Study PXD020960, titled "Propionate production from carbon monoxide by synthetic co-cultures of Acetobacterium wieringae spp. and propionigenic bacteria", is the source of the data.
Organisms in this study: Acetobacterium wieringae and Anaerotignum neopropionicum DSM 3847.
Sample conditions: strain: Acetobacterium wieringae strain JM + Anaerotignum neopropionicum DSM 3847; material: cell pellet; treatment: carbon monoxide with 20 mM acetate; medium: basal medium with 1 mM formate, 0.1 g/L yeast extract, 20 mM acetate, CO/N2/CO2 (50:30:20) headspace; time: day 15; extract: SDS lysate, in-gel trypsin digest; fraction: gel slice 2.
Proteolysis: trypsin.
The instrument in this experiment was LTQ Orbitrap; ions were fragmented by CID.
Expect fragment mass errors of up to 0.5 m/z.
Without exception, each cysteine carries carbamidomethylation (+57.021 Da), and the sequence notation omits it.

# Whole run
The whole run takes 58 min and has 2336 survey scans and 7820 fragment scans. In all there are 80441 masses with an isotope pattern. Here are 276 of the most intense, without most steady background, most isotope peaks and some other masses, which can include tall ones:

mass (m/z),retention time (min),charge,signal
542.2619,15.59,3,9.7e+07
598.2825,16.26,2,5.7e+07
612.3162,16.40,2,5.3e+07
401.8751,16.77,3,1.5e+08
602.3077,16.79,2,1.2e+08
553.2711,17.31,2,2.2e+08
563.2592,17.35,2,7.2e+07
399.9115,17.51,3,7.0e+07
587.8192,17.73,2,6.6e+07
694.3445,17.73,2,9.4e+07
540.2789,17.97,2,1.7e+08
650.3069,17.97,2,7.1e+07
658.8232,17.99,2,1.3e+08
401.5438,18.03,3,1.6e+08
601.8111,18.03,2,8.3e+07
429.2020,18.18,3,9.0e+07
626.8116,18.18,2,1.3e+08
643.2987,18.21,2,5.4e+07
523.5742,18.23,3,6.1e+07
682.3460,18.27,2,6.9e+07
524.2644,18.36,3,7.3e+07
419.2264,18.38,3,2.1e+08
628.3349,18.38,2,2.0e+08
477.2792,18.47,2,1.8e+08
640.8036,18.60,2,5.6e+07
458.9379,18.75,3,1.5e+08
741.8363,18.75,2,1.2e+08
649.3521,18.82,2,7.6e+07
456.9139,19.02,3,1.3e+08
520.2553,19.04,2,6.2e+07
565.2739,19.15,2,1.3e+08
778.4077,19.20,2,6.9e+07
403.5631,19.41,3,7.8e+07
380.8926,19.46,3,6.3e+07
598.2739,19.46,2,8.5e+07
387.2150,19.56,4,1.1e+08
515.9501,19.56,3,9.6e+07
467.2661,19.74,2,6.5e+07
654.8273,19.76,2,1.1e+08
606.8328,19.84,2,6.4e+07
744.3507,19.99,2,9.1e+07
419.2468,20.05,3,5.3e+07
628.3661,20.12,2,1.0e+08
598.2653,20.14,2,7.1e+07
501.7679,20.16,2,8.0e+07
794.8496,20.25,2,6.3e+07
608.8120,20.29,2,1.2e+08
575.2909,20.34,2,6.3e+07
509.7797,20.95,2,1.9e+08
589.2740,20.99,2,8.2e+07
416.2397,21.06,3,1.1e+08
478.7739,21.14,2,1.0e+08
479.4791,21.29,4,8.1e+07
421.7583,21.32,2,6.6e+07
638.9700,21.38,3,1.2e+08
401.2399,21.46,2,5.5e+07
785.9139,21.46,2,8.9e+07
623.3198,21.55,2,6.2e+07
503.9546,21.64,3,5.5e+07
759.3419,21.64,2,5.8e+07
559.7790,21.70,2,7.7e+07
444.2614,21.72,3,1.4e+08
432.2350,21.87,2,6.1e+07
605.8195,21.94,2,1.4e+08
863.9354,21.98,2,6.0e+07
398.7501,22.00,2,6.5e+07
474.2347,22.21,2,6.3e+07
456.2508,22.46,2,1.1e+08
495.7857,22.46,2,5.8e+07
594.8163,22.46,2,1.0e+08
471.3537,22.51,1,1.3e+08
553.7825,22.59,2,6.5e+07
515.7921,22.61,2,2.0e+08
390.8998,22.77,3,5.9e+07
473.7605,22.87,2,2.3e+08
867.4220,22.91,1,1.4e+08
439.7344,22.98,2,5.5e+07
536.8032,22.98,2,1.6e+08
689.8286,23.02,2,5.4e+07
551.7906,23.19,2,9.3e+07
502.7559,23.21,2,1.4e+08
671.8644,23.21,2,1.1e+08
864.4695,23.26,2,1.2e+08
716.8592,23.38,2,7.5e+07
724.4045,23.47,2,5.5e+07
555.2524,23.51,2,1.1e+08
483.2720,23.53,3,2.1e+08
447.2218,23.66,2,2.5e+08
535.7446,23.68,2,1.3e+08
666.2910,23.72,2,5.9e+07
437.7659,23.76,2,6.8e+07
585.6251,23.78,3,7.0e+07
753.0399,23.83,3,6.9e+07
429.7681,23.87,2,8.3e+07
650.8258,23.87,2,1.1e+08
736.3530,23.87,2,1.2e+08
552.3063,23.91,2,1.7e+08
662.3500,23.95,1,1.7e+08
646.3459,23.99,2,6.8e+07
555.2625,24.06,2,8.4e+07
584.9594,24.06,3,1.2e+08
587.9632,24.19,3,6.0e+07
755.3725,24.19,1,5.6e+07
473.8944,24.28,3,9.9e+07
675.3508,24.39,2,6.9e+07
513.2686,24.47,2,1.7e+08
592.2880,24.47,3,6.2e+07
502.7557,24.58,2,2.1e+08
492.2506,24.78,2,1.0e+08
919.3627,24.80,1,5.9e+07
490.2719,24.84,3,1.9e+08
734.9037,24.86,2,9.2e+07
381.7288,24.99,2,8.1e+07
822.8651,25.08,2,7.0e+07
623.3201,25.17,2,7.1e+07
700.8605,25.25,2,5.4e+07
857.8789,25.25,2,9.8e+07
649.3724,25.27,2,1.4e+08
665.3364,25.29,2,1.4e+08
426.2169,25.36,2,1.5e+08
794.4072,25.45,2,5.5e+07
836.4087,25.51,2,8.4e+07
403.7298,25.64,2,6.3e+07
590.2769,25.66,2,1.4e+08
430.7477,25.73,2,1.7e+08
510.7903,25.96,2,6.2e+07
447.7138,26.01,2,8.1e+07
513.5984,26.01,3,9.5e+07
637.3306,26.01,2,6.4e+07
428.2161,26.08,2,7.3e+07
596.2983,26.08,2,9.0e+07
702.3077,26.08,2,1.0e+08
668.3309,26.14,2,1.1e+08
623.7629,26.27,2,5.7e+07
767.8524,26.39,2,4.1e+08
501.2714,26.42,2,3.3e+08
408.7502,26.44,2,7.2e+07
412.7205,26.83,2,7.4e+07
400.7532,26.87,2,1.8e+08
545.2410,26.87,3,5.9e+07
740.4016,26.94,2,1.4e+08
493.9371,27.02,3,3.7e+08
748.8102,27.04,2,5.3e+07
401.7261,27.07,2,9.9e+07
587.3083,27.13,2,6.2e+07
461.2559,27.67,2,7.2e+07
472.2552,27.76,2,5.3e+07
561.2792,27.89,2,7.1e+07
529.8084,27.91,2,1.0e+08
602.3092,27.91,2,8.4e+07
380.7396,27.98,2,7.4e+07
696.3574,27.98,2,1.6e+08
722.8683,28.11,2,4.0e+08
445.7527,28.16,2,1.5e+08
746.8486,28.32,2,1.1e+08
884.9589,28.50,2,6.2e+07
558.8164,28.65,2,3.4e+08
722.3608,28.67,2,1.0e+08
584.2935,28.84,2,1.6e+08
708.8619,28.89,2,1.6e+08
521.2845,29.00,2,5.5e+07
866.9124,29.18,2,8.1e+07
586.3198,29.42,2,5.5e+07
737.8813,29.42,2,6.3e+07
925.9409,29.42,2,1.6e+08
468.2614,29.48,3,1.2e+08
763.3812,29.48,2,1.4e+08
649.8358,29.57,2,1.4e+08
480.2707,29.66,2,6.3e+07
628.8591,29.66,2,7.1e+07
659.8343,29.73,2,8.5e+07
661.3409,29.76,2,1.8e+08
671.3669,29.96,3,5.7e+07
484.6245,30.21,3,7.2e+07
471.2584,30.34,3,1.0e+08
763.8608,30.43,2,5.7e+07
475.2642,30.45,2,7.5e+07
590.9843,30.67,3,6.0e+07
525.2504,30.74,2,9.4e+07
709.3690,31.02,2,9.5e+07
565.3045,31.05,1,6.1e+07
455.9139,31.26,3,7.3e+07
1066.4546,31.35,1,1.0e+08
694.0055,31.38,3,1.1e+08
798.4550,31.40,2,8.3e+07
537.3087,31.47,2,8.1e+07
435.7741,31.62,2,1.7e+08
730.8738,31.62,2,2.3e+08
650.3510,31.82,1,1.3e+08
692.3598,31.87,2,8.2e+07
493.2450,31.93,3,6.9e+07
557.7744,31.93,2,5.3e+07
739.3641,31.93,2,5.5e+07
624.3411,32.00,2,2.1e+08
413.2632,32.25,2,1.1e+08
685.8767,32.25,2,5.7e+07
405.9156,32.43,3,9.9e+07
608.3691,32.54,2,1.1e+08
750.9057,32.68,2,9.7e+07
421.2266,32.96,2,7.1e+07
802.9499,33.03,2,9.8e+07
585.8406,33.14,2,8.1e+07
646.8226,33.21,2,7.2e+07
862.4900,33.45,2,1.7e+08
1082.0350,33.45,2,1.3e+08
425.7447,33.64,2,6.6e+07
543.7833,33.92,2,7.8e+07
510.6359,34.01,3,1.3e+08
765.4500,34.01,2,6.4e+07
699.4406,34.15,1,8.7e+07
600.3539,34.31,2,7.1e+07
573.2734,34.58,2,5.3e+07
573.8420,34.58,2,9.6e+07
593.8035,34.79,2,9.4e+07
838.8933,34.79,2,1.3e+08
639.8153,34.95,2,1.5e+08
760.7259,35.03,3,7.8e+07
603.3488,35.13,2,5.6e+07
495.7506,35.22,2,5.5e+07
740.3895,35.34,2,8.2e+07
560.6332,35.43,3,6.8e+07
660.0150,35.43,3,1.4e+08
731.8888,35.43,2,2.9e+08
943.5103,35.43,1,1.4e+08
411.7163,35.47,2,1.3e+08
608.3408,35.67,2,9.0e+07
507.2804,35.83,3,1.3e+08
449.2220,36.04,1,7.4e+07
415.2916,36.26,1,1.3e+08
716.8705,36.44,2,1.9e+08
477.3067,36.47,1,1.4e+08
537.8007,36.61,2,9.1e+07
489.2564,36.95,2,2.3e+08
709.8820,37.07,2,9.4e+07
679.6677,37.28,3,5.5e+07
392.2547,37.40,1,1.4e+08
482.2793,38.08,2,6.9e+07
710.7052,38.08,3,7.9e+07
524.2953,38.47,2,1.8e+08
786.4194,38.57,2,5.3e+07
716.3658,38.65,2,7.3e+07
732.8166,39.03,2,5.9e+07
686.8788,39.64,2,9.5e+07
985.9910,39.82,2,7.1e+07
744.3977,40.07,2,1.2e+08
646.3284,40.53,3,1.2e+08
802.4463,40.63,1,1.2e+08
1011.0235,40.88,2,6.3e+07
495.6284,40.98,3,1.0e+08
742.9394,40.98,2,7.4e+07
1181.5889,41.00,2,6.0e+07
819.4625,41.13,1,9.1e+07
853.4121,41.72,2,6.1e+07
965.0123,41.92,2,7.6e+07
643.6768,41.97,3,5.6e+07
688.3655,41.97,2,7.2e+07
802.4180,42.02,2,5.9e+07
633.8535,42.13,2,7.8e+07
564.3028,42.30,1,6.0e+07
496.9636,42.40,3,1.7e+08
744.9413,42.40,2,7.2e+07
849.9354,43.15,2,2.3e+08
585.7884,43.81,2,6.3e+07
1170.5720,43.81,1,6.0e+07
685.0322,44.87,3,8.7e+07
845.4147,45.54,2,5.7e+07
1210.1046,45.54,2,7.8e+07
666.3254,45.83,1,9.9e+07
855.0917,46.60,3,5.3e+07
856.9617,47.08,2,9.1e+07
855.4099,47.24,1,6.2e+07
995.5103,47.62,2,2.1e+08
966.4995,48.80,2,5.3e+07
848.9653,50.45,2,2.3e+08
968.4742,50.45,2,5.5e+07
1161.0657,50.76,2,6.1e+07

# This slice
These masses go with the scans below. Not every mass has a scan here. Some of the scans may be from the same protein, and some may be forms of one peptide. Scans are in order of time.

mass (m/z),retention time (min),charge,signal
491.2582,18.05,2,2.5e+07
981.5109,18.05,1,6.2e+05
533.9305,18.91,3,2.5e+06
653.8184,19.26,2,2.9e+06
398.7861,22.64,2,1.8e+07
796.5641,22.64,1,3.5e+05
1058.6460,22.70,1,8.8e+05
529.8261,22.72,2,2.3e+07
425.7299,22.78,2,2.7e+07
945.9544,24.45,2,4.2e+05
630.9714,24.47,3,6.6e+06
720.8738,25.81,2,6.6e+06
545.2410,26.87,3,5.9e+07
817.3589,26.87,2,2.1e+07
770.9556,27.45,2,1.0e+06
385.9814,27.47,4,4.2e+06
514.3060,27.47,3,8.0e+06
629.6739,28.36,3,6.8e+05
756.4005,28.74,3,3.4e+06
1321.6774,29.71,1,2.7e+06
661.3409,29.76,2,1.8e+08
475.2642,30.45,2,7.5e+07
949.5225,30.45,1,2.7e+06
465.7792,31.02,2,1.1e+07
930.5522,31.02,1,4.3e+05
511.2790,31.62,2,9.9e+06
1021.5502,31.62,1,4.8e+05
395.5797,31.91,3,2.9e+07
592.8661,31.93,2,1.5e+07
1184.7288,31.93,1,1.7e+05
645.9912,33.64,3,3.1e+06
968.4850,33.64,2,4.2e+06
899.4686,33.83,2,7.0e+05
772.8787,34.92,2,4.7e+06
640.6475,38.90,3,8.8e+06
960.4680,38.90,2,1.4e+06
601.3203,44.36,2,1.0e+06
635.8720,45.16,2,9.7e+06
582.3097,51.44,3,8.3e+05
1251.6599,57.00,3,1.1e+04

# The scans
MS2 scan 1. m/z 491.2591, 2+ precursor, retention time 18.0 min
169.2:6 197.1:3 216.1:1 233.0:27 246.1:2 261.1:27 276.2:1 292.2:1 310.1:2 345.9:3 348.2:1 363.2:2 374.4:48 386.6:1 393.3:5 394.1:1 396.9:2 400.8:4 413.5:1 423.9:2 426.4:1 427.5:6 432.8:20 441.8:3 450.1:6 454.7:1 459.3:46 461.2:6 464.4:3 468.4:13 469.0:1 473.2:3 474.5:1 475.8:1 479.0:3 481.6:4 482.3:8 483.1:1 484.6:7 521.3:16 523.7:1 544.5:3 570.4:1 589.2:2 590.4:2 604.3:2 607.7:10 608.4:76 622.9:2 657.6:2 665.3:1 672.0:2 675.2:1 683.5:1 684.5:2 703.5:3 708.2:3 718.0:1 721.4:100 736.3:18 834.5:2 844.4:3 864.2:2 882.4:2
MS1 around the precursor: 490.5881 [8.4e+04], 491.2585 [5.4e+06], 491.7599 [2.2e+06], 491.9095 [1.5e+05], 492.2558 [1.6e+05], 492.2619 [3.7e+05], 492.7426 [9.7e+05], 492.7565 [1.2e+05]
Ranked matches:
  M(ox)IISGAM(ox)KV, very high
Assigned peaks:
721.4  y7
608.4  y6
374.4  b3
233.0  a2
261.1  b2
432.8  b8++
736.3  b7
521.3  y5
482.3  precursor-H2O++
461.2  b4
393.3  y3
703.5  y7-H2O
464.4  y4
590.4  y6-H2O
394.1  y3 M+1

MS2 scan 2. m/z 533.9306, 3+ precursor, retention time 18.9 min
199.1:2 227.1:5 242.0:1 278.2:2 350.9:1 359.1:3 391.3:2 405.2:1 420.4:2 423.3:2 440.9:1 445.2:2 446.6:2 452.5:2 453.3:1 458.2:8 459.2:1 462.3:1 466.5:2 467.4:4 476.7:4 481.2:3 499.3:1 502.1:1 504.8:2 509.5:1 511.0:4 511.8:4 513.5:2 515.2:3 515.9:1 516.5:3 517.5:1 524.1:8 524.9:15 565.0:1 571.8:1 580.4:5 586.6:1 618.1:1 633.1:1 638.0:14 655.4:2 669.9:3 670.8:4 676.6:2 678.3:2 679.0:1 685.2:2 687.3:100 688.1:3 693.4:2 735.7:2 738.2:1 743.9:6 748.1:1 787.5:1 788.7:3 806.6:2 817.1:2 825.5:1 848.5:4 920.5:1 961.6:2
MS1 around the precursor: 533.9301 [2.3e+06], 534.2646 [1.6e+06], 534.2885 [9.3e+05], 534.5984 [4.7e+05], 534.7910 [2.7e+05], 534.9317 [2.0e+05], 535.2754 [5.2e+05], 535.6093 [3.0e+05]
Ranked matches:
  IIVDNEAGM(ox)EHLSR, very high
Assigned peaks:
687.3  y12++
638.0  y11++
458.2  y8++ or y12+++
743.9  y13++
227.1  b2
580.4  y10++
669.9  b12++
199.1  a2

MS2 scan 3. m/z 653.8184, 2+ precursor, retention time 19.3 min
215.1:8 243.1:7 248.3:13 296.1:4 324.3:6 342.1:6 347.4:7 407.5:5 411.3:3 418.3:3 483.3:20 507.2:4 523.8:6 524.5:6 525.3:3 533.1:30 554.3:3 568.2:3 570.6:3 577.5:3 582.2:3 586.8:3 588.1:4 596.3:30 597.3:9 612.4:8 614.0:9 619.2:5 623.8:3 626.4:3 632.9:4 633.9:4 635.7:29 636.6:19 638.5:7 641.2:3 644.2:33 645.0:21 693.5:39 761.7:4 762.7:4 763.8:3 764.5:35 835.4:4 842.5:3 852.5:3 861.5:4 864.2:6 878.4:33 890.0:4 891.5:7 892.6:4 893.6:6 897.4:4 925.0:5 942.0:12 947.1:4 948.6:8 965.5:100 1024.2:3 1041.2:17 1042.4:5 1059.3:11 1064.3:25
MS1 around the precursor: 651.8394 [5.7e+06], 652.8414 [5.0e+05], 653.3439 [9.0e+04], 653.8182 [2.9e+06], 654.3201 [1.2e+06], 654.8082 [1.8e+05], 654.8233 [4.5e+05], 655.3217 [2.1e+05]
Ranked matches:
  ELVSNACDAVTK, very high
Assigned peaks:
965.5  y9
693.5  y6
764.5  y7
878.4  y8
533.1  y5 or y10++
596.3  b6-H2O
1064.3  y10
483.3  y9++
248.3  y2
1059.3  b10
215.1  a2
243.1  b2
342.1  b3
324.3  b3-H2O
418.3  y4
411.3  b4-H2O

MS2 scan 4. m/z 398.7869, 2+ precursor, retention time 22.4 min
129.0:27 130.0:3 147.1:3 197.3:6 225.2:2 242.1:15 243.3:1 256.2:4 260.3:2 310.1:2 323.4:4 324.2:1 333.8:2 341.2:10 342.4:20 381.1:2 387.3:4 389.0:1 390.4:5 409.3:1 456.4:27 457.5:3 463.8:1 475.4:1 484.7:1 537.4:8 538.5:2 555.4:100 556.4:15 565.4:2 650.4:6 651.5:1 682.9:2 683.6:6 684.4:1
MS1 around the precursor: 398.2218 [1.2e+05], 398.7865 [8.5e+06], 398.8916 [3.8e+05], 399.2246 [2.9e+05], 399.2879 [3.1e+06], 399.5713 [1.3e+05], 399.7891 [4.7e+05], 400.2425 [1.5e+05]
Ranked matches:
  LKVPVIK, very high
Assigned peaks:
555.4  y5
129.0  y1-H2O
456.4  y4
342.4  y6++
556.4  y5 M+1
242.1  b2
341.2  b3
537.4  b5
650.4  b6
683.6  y6
323.4  b3-H2O
457.5  y4 M+1
147.1  y1
225.2  b2-NH3
538.5  b5 M+1
651.5  b6 M+1

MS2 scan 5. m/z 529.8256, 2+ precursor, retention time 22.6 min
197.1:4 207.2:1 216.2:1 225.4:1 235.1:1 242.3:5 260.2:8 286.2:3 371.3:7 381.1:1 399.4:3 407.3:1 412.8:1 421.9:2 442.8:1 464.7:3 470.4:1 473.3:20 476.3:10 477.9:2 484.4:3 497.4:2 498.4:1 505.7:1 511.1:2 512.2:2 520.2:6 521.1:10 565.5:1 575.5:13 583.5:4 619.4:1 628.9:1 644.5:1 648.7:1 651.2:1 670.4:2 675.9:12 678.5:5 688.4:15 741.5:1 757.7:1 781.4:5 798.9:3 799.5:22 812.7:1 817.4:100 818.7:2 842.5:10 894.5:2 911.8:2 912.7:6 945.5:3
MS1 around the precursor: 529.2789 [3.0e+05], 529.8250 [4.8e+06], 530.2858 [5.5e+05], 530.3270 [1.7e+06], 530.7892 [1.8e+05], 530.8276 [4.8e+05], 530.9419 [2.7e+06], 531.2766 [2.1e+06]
Ranked matches:
  IKELVSELK, very high
Assigned peaks:
817.4  y7
799.5  b7
473.3  y8++
688.4  y6
575.5  y5
521.1  precursor-H2O++
476.3  y4
260.2  y2
912.7  b8
781.4  b7-H2O
583.5  b5
945.5  y8
484.4  b4

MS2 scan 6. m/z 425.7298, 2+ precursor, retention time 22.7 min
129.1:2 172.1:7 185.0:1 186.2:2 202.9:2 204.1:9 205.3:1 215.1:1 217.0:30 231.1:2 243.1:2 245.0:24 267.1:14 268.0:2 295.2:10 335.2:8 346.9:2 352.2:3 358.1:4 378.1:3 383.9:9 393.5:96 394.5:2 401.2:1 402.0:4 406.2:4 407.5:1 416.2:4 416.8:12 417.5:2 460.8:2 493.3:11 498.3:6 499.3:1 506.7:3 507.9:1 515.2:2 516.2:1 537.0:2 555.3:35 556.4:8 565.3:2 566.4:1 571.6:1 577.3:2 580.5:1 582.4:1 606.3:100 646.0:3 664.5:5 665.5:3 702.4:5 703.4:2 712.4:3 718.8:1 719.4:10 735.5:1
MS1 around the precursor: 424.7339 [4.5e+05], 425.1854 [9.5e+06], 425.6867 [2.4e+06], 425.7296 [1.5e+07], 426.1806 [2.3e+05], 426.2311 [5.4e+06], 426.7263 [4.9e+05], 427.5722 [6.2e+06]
Ranked matches:
  MIISGAMK, moderate
  MIISAGMK, very low
Assigned peaks for the first candidate:
606.3  y6
555.3  b6-H2O
217.0  a2
245.0  b2
416.8  precursor-H2O++
493.3  y5
719.4  y7
204.1  y4++
556.4  b6-H2O M+1
702.4  y7-NH3
358.1  b3
406.2  y4
703.4  y7-NH3 M+1

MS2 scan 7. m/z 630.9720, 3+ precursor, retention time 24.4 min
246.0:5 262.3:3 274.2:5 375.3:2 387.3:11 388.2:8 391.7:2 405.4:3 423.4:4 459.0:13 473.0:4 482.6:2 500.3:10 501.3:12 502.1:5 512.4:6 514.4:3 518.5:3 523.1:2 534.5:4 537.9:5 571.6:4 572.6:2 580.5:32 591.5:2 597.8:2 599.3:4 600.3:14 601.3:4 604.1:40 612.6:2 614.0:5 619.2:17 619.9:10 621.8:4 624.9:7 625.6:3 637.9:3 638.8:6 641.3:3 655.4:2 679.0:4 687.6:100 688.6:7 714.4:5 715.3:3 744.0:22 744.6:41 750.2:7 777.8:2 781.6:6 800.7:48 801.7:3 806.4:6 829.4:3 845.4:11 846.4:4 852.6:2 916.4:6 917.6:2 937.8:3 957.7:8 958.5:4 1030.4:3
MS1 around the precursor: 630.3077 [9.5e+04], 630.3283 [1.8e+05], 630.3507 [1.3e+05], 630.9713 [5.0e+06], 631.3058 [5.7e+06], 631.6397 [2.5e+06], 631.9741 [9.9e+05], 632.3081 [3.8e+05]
Against scan 2, the neutral mass is about 291.12 Da heavier. Shared peaks include scan 2's y10++, y11++, y12++ and y13++.
Ranked matches:
  QYIIVDNEAGM(ox)EHLSR, very high
Assigned peaks:
687.6  y12++
800.7  y14++
580.5  y10++
744.0  y13++
600.3  b5-NH3
459.0  y8++
501.3  b4-NH3
387.3  y10+++ or b3-H2O
845.4  y7
500.3  b4-H2O
916.4  y8
512.4  y4
502.1  b4-NH3 M+1
601.3  b5-NH3 M+1
599.3  b5-H2O
637.9  y11++
641.3  y5
829.4  b7-NH3
917.6  y8 M+1
375.3  y3

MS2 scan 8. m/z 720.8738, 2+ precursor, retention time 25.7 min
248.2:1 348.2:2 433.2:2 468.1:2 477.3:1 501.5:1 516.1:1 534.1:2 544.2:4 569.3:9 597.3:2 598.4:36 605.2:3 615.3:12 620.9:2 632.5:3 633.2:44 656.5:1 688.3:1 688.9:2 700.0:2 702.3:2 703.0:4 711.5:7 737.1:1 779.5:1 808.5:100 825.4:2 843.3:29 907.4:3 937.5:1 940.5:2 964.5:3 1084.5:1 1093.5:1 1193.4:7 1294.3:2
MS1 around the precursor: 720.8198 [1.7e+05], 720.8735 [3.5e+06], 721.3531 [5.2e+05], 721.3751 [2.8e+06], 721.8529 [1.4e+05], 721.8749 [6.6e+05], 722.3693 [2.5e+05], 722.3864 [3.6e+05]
Ranked matches:
  AEM(ox)EGVPLPPGVTK, very high
Assigned peaks:
808.5  y8
633.2  b6
598.4  y6
843.3  b8
615.3  b6-H2O
1193.4  b12
711.5  y7
964.5  y10
605.2  a6
907.4  y9
825.4  b8-H2O
620.9  y12++
534.1  b5
1294.3  b13
940.5  b9
248.2  y2

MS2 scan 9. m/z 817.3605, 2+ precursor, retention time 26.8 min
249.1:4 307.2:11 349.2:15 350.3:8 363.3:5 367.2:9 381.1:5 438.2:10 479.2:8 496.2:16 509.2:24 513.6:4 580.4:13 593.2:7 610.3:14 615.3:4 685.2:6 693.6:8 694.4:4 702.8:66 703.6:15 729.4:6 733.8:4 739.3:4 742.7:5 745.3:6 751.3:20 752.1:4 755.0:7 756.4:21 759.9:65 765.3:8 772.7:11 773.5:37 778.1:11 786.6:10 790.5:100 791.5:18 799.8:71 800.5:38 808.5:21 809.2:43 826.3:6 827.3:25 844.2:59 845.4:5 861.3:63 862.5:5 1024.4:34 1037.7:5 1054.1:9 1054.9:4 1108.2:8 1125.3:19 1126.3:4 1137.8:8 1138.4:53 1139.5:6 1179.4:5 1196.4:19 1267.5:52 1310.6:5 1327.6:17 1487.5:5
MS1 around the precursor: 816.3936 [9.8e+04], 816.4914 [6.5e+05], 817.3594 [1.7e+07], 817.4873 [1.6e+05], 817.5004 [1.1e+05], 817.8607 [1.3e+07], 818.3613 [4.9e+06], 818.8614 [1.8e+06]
Ranked matches:
  DNHENYAPLAAMCK, very high
Assigned peaks:
790.5  y7
702.8  y12++
759.9  y13++
861.3  y8
844.2  b7
1138.4  y10
1267.5  y11
809.2  precursor-NH3++
773.5  b6
1024.4  y9
827.3  b7-NH3
509.2  y4
808.5  precursor-H2O++
756.4  b6-NH3
1196.4  b11
1125.3  b10
791.5  y7 M+1
1327.6  b12
496.2  b4
349.2  b3-H2O
610.3  b5
580.4  y5
307.2  y2
438.2  y3
367.2  b3
479.2  b4-NH3
1108.2  b10-NH3
593.2  b5-NH3
1139.5  y10 M+1
826.3  b7-H2O
745.3  a6
1310.6  b12-NH3
845.4  b7 M+1
1487.5  b13
1179.4  b11-NH3
862.5  y8 M+1
1126.3  b10 M+1

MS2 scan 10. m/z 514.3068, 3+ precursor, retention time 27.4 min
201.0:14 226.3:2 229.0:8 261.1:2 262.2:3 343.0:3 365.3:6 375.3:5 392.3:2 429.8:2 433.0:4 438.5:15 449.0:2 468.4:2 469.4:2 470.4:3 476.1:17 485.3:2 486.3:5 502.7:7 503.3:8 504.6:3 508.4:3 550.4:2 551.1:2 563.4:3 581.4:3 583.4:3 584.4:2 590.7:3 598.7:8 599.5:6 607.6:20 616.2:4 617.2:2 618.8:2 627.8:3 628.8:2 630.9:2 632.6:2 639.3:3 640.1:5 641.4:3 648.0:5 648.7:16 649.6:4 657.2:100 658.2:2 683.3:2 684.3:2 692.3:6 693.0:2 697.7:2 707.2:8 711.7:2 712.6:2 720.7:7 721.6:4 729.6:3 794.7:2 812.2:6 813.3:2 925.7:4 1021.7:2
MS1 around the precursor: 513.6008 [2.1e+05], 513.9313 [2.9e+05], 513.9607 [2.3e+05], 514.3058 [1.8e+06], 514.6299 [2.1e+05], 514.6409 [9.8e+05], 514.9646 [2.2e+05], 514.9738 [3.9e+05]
Ranked matches:
  DIVNKLEIIKNNK, very high
Assigned peaks:
657.2  y11++
607.6  y10++
476.1  y12+++
648.7  y11-NH3++
438.5  y11+++
201.0  a2
229.0  b2
503.3  y4
365.3  y6++
375.3  y3
616.2  y5
925.7  b8
729.6  y6
683.3  b6
617.2  y5 M+1

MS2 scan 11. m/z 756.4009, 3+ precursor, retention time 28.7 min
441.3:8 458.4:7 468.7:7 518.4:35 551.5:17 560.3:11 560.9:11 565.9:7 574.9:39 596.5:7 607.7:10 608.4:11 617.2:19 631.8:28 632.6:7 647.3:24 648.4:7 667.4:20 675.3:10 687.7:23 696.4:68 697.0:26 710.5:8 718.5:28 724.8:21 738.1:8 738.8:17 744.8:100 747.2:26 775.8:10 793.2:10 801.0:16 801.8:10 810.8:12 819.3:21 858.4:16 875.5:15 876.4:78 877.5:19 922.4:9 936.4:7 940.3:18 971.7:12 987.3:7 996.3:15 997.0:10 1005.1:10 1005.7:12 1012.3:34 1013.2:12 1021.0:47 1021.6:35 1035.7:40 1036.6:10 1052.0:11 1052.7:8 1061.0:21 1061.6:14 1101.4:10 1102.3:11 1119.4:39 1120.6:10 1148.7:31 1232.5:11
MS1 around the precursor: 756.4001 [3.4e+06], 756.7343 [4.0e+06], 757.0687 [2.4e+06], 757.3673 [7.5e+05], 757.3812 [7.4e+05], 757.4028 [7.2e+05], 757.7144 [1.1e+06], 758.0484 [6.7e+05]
Ranked matches:
  LIVNRAPDGVLNEGTAEEIEK, very high
Assigned peaks:
876.4  y8
696.4  b13++
1021.0  y19++
1035.7  b10
574.9  b11++
1119.4  y10
518.4  y4 or b10++
1148.7  b11
718.5  y6
631.8  b12++
647.3  y5
819.3  y7
1061.0  b20++
724.8  b14++
667.4  b6
877.5  y8 M+1
617.2  y11++
940.3  b18++
801.0  y15++
858.4  y8-H2O
875.5  b17++
810.8  b16++
971.7  y18++
560.3  y10++
1232.5  y11
1036.6  b10 M+1
775.8  b15++
1120.6  y10 M+1
596.5  b5
565.9  b11-H2O++
936.4  b9
468.7  b9++
648.4  y5 M+1

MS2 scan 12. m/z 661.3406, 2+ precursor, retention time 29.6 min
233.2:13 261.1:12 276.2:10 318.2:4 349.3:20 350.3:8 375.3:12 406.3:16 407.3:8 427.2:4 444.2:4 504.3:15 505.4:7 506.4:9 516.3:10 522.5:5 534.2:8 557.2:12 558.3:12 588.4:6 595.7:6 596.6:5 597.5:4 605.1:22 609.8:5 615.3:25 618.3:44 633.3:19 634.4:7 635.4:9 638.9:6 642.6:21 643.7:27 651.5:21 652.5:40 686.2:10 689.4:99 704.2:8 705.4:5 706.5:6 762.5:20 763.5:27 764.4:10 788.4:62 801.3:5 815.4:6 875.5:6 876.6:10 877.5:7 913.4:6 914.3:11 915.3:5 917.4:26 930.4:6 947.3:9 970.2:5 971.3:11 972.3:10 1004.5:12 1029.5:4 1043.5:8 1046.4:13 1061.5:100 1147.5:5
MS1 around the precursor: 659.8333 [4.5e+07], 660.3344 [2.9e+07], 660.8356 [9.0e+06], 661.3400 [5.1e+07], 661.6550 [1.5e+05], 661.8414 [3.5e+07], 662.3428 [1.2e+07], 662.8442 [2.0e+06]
Ranked matches:
  LFGSEVANEVTR, very high
Assigned peaks:
1061.5  y10
689.4  y6
788.4  y7
618.3  y5
652.5  precursor-H2O++
917.4  y8
615.3  b6-H2O
605.1  y11++
633.3  b6
504.3  y4
233.2  a2
1046.4  b10
1004.5  y9
261.1  b2
375.3  y3
516.3  b5-H2O
276.2  y2
947.3  b9
704.2  b7
534.2  b5
1043.5  y10-H2O
634.4  b6 M+1
930.4  b9-NH3
1147.5  b11
801.3  b8-NH3
318.2  b3
1029.5  b10-NH3

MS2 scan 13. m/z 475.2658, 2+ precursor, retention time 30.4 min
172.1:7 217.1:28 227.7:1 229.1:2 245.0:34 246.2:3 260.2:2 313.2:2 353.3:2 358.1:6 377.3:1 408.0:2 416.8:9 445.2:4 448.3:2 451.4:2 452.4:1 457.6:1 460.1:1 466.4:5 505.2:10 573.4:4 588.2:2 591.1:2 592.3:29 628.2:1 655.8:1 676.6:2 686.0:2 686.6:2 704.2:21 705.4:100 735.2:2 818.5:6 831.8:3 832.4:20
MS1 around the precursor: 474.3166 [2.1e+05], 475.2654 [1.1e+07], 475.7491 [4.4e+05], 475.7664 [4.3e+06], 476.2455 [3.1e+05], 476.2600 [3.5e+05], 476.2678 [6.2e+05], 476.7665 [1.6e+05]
Ranked matches:
  MIISGAMKV, very high
Assigned peaks:
705.4  y7
245.0  b2
592.3  y6
217.1  a2
704.2  b7
832.4  b8
505.2  y5
416.8  b8++
818.5  y8
358.1  b3
466.4  precursor-H2O++
445.2  b4
573.4  b6
246.2  y2
229.1  y2-NH3

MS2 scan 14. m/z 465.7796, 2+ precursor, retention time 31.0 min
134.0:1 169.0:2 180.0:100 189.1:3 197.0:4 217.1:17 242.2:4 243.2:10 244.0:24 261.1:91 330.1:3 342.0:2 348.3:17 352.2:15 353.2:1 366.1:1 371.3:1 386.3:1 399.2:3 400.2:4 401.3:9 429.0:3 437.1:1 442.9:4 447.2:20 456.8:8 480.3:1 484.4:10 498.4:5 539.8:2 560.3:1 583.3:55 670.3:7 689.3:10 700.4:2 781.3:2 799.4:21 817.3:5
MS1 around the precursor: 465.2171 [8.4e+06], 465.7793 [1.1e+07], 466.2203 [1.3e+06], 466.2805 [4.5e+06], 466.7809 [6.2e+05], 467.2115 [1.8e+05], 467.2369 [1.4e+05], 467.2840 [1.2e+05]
Against scan 5, the neutral mass is about 128.09 Da lighter. The peaks in common include scan 5's b4, b5 and b7. Shifted by that mass: scan 5's y4 to 348.3 (y3 here), y5 to 447.2 (y4 here), y7 to 689.3 (y6 here), y8 to 817.3 (y7 here).
Ranked matches:
  IKELVSEL, very high
Assigned peaks:
261.1  y2
583.3  b5
799.4  b7
447.2  y4
348.3  y3
484.4  b4
689.3  y6
456.8  precursor-H2O++
670.3  b6
817.3  y7
242.2  b2
330.1  y3-H2O
781.3  b7-H2O

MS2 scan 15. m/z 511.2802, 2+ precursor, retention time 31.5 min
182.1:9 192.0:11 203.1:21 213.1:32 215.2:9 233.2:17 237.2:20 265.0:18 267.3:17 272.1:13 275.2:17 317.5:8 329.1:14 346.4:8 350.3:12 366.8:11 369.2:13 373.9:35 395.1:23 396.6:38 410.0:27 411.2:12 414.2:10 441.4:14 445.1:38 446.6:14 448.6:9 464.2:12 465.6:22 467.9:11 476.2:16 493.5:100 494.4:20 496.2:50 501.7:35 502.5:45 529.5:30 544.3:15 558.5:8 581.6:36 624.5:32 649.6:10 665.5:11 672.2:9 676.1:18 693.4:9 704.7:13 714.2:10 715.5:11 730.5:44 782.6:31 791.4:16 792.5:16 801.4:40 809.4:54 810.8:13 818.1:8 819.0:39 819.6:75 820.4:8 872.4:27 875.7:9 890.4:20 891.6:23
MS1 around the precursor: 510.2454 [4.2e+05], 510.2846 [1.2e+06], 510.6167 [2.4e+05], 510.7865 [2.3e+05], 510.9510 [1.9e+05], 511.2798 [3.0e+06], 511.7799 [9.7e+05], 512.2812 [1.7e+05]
Ranked matches:
  MAFNIAVAGK, very high
Assigned peaks:
819.6  y8
502.5  precursor-H2O++
445.1  y5
373.9  y4
203.1  b2
890.4  y9
275.2  y3
464.2  b4
672.2  y7
818.1  b8
820.4  y8 M+1

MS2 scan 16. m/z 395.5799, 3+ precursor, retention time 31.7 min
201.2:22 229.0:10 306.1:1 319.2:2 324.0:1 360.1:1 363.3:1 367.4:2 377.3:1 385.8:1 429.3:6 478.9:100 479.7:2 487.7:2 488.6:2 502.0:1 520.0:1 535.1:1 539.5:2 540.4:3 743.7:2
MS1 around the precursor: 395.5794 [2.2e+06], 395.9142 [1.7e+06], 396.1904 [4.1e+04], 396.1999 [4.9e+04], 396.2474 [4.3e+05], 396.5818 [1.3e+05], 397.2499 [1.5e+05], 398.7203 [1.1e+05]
Against scan 10, this peptide measures about 356.18 Da lighter. Shared peaks include scan 10's b2. Moved by the same mass, divided by the ion's charge: that scan's y10++ to 429.3 (y7++ here), y11++ to 478.9 (y8++ here).
Ranked matches:
  DIVNKLEIIK, very high
Assigned peaks:
478.9  y8++
201.2  a2
229.0  b2
429.3  y7++

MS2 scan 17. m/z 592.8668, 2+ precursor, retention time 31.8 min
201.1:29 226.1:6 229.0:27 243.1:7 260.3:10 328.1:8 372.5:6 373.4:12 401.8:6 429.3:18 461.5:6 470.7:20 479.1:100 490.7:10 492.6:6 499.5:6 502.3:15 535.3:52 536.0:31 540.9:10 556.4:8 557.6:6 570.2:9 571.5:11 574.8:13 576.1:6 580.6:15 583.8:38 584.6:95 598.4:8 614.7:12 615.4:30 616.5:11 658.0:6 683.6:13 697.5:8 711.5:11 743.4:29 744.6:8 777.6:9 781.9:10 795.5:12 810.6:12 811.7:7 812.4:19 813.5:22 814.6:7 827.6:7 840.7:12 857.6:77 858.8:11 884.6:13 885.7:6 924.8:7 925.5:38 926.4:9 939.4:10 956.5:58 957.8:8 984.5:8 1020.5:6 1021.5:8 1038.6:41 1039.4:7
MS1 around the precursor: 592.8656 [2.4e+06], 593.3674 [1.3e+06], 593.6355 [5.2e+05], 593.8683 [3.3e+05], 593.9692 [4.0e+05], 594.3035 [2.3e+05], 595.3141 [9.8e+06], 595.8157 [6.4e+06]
Same neutral mass as scan 16, at another charge and at about the same time. Recurring here: scan 16's b2, y7++ and y8++.
Ranked matches:
  DIVNKLEIIK, very high
Assigned peaks:
479.1  y8++
584.6  precursor-NH3++
857.6  y7
956.5  y8
535.3  y9++
1038.6  b9
583.8  precursor-H2O++
925.5  b8
615.4  y5
743.4  y6
201.1  a2
229.0  b2
812.4  b7
429.3  y7++
502.3  y4
616.5  y5 M+1
926.4  b8 M+1
570.2  b5
328.1  b3
1021.5  b9-NH3
598.4  y5-NH3
744.6  y6 M+1
243.1  y2-NH3
1039.4  b9 M+1
1020.5  b9-H2O

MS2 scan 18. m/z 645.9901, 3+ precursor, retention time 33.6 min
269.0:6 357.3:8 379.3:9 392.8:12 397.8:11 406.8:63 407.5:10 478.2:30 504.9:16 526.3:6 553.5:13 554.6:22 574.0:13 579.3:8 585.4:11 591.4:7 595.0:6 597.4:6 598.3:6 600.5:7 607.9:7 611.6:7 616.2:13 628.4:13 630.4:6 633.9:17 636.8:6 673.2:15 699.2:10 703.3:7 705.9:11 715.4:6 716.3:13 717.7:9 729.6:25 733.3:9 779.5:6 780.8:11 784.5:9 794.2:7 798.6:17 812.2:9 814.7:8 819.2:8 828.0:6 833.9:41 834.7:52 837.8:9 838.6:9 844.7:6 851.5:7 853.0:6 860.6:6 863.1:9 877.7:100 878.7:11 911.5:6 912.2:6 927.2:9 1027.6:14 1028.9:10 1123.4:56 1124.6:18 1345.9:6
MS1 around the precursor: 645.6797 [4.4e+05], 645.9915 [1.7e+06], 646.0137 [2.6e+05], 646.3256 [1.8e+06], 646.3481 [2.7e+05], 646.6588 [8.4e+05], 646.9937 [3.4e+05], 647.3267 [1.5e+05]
Ranked matches:
  LNQAVAEGNGYDLLVM(ox)GR, high
Assigned peaks:
478.2  y4
673.2  b13++
705.9  y13++
379.3  y3
579.3  b6-H2O
607.9  b12-H2O++
591.4  y5
597.4  b6
526.3  b5
1345.9  b13
912.2  y17++
853.0  b16++
779.5  b15++

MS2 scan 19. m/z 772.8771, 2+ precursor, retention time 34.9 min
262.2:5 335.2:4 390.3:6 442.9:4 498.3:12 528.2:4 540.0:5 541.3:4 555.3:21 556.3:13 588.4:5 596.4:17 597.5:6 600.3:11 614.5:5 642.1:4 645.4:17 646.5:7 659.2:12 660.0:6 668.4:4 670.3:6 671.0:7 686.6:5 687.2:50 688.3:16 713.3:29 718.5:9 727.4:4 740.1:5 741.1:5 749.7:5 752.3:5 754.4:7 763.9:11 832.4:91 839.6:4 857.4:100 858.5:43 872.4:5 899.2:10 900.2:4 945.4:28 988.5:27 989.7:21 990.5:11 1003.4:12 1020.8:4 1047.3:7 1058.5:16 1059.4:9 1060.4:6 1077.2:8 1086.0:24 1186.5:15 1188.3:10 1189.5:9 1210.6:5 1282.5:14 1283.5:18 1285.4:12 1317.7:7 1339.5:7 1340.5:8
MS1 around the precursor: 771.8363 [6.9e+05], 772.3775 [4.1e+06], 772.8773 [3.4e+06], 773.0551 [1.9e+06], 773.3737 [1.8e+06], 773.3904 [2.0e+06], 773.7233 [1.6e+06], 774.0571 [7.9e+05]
Ranked matches:
  VCVQLLGGYGYCR, very high
Assigned peaks:
832.4  y7
713.3  b6
945.4  y8
555.3  y4
1058.5  y9
1186.5  y10
498.3  y3
600.3  b5
763.9  precursor-H2O++
1059.4  y9 M+1
1210.6  b11
752.3  b7-H2O
335.2  y2

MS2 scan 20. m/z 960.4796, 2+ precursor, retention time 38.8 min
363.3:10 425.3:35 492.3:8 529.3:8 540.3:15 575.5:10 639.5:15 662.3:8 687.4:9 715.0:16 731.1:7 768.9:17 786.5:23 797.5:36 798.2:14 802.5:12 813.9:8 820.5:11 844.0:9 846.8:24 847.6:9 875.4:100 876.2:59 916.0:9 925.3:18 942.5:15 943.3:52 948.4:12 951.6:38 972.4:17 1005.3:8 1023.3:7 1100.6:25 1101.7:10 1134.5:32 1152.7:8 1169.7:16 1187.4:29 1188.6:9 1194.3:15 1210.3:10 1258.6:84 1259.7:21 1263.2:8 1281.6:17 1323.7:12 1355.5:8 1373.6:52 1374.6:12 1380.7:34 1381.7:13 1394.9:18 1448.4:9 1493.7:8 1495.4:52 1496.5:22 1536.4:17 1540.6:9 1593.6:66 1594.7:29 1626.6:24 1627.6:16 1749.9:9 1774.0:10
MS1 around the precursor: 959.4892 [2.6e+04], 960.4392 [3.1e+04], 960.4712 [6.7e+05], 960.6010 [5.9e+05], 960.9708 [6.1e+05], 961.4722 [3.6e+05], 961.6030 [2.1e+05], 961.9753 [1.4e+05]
Ranked matches:
  LNQAVAEGNGYDLLVMGR, high
Assigned peaks:
951.6  precursor-H2O++
1100.6  b11-NH3
786.5  y7-NH3
1394.9  y13
1323.7  y12
1101.7  b11-NH3 M+1
575.5  y5
363.3  y3
1540.6  b15-NH3
662.3  y12++
1493.7  y14
1023.3  y9

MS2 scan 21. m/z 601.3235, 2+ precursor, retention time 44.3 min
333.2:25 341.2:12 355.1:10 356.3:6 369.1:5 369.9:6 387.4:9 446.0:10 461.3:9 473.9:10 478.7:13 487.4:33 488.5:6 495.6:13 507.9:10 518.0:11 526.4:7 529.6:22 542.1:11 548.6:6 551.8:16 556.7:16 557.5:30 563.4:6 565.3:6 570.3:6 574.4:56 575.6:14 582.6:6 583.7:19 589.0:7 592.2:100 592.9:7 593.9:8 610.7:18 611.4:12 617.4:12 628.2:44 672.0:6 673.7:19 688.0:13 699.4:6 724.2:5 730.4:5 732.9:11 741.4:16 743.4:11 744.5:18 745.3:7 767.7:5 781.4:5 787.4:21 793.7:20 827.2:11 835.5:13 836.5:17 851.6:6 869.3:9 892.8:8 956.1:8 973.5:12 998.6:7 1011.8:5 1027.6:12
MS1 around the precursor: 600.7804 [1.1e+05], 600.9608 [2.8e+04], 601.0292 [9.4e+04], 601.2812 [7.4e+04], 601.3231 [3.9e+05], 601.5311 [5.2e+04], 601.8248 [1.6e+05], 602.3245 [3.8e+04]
Ranked matches:
  DLWNVIQSAR, very high
Assigned peaks:
592.2  precursor-H2O++
574.4  y5
628.2  b5
487.4  y8++
333.2  y3
787.4  y7
673.7  y6
741.4  b6
1027.6  b9
973.5  y8
461.3  y4
387.4  a3
851.6  b7-H2O

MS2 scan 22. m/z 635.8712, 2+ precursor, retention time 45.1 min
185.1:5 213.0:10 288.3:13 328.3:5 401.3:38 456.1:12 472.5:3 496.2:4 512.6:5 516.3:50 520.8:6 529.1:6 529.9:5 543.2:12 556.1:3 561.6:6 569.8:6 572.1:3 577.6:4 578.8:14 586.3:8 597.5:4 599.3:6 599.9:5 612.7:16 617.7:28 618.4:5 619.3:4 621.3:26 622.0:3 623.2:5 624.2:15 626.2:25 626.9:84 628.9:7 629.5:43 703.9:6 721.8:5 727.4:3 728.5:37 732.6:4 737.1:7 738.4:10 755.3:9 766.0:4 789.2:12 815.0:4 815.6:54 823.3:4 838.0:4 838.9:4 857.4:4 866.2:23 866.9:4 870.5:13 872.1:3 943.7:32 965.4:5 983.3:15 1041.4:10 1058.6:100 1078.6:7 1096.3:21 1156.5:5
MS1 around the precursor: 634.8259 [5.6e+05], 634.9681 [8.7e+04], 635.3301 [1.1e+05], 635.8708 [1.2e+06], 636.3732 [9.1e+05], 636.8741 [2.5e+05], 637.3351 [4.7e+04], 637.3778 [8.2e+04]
Ranked matches:
  VLDQSVLDILR, very high
Assigned peaks:
1058.6  y9
626.9  precursor-H2O++
815.6  y7
516.3  y4
629.5  y5
401.3  y3
728.5  y6
943.7  y8
624.2  b6-H2O
870.5  b8
288.3  y2
543.2  b5
456.1  b4
213.0  b2
738.4  b7-NH3
755.3  b7
586.3  y10++
1078.6  b10-H2O
328.3  b3
185.1  a2
965.4  b9-H2O
472.5  y8++

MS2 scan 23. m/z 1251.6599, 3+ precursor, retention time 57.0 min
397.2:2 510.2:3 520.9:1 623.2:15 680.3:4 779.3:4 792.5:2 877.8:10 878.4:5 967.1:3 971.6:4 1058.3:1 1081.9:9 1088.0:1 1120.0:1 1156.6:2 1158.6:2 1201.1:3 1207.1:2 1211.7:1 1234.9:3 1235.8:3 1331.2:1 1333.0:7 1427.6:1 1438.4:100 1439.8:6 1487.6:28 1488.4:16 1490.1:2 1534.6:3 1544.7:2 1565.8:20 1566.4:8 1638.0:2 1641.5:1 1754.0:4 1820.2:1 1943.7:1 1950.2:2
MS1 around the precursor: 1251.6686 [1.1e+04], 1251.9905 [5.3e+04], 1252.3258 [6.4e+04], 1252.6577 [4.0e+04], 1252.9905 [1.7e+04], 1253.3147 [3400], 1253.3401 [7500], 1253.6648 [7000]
Ranked matches:
  (pyro)-QGLDLIGVVPLDQNVFEYDAYGKPLVQLPADSPAK, high
Assigned peaks:
1438.4  y26++
1487.6  y27++
1565.8  y29++ or y15-H2O
623.2  b6
1081.9  y30+++
1333.0  y24++
878.4  b9
680.3  b7
779.3  b8
1534.6  b28++
510.2  b5
967.1  y18++
397.2  b4
1544.7  b15

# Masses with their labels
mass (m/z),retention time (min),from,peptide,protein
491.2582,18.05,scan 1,M(ox)IISGAM(ox)KV,Acyl-CoA dehydrogenase (A0A136WBL6)
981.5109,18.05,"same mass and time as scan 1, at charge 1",M(ox)IISGAM(ox)KV,Acyl-CoA dehydrogenase (A0A136WBL6)
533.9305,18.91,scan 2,IIVDNEAGM(ox)EHLSR,AAA family ATPase (A0A5D0WUD9)
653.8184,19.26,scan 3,ELVSNACDAVTK,htpG
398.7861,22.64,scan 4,LKVPVIK,AAA family ATPase (A0A5D0WUD9)
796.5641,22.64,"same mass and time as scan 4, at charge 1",LKVPVIK,AAA family ATPase (A0A5D0WUD9)
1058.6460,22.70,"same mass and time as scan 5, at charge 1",IKELVSELK,AAA family ATPase (A0A5D0WUD9)
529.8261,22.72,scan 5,IKELVSELK,AAA family ATPase (A0A5D0WUD9)
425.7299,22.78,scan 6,MIISGAMK (uncertain),"Acyl-CoA dehydrogenase (A0A136WBL6), if the peptide is right"
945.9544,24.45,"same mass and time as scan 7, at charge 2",QYIIVDNEAGM(ox)EHLSR,AAA family ATPase (A0A5D0WUD9)
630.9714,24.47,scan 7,QYIIVDNEAGM(ox)EHLSR,AAA family ATPase (A0A5D0WUD9)
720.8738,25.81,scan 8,AEM(ox)EGVPLPPGVTK,AAA family ATPase (A0A5D0WUD9)
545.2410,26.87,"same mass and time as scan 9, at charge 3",DNHENYAPLAAMCK,Acyl-CoA dehydrogenase (A0A136WBL6)
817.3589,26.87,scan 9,DNHENYAPLAAMCK,Acyl-CoA dehydrogenase (A0A136WBL6)
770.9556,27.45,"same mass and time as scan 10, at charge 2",DIVNKLEIIKNNK,AAA family ATPase (A0A5D0WUD9)
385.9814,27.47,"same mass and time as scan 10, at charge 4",DIVNKLEIIKNNK,AAA family ATPase (A0A5D0WUD9)
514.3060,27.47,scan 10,DIVNKLEIIKNNK,AAA family ATPase (A0A5D0WUD9)
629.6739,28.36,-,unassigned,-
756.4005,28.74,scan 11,LIVNRAPDGVLNEGTAEEIEK,AAA family ATPase (A0A5D0WUD9)
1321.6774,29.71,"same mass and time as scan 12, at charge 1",LFGSEVANEVTR,Acyl-CoA dehydrogenase (A0A136WBL6)
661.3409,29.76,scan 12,LFGSEVANEVTR,Acyl-CoA dehydrogenase (A0A136WBL6)
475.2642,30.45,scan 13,MIISGAMKV,Acyl-CoA dehydrogenase (A0A136WBL6)
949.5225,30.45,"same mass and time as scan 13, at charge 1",MIISGAMKV,Acyl-CoA dehydrogenase (A0A136WBL6)
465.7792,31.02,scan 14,IKELVSEL,AAA family ATPase (A0A5D0WUD9)
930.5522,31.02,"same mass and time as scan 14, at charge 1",IKELVSEL,AAA family ATPase (A0A5D0WUD9)
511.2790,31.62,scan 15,MAFNIAVAGK,AAA family ATPase (A0A5D0WUD9)
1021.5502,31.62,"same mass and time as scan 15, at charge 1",MAFNIAVAGK,AAA family ATPase (A0A5D0WUD9)
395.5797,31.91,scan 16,DIVNKLEIIK,AAA family ATPase (A0A5D0WUD9)
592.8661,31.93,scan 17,DIVNKLEIIK,AAA family ATPase (A0A5D0WUD9)
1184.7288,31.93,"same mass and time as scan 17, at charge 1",DIVNKLEIIK,AAA family ATPase (A0A5D0WUD9)
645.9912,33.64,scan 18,LNQAVAEGNGYDLLVM(ox)GR,AAA family ATPase (A0A5D0WUD9)
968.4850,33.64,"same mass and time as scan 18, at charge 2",LNQAVAEGNGYDLLVM(ox)GR,AAA family ATPase (A0A5D0WUD9)
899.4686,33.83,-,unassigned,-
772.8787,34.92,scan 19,VCVQLLGGYGYCR,Acyl-CoA dehydrogenase (A0A136WBL6)
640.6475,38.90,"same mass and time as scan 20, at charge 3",LNQAVAEGNGYDLLVMGR,AAA family ATPase (A0A5D0WUD9)
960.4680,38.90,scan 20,LNQAVAEGNGYDLLVMGR,AAA family ATPase (A0A5D0WUD9)
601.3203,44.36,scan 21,DLWNVIQSAR,Uncharacterized protein (A0A1F2PHB1)
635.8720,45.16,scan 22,VLDQSVLDILR,Uncharacterized protein (A0A1F2PHB1)
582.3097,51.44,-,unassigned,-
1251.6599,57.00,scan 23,(pyro)-QGLDLIGVVPLDQNVFEYDAYGKPLVQLPADSPAK,AAA family ATPase (A0A5D0WUD9)

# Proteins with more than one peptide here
- Scans 1, 9, 12, 13 and 19: 4 peptides of Acyl-CoA dehydrogenase (acdA_1, A0A136WBL6, Anaerotignum neopropionicum). These scans cover residues 307-345 and 371-379 of its 379 residues. Scan 6 may belong here too.
- Scans 2, 4, 5, 7, 8, 10, 11, 14, 15, 16, 17, 18, 20 and 23: 12 peptides of AAA family ATPase (FXB42_03280, A0A5D0WUD9, Acetobacterium wieringae). These scans cover residues 1-10, 67-80, 88-105, 131-146, 172-243 and 248-260 of its 262 residues.
- Scans 21 and 22: 2 peptides of Uncharacterized protein (ACWI_23110, A0A1F2PHB1, Acetobacterium wieringae). These scans cover residues 97-107 and 156-165 of its 387 residues.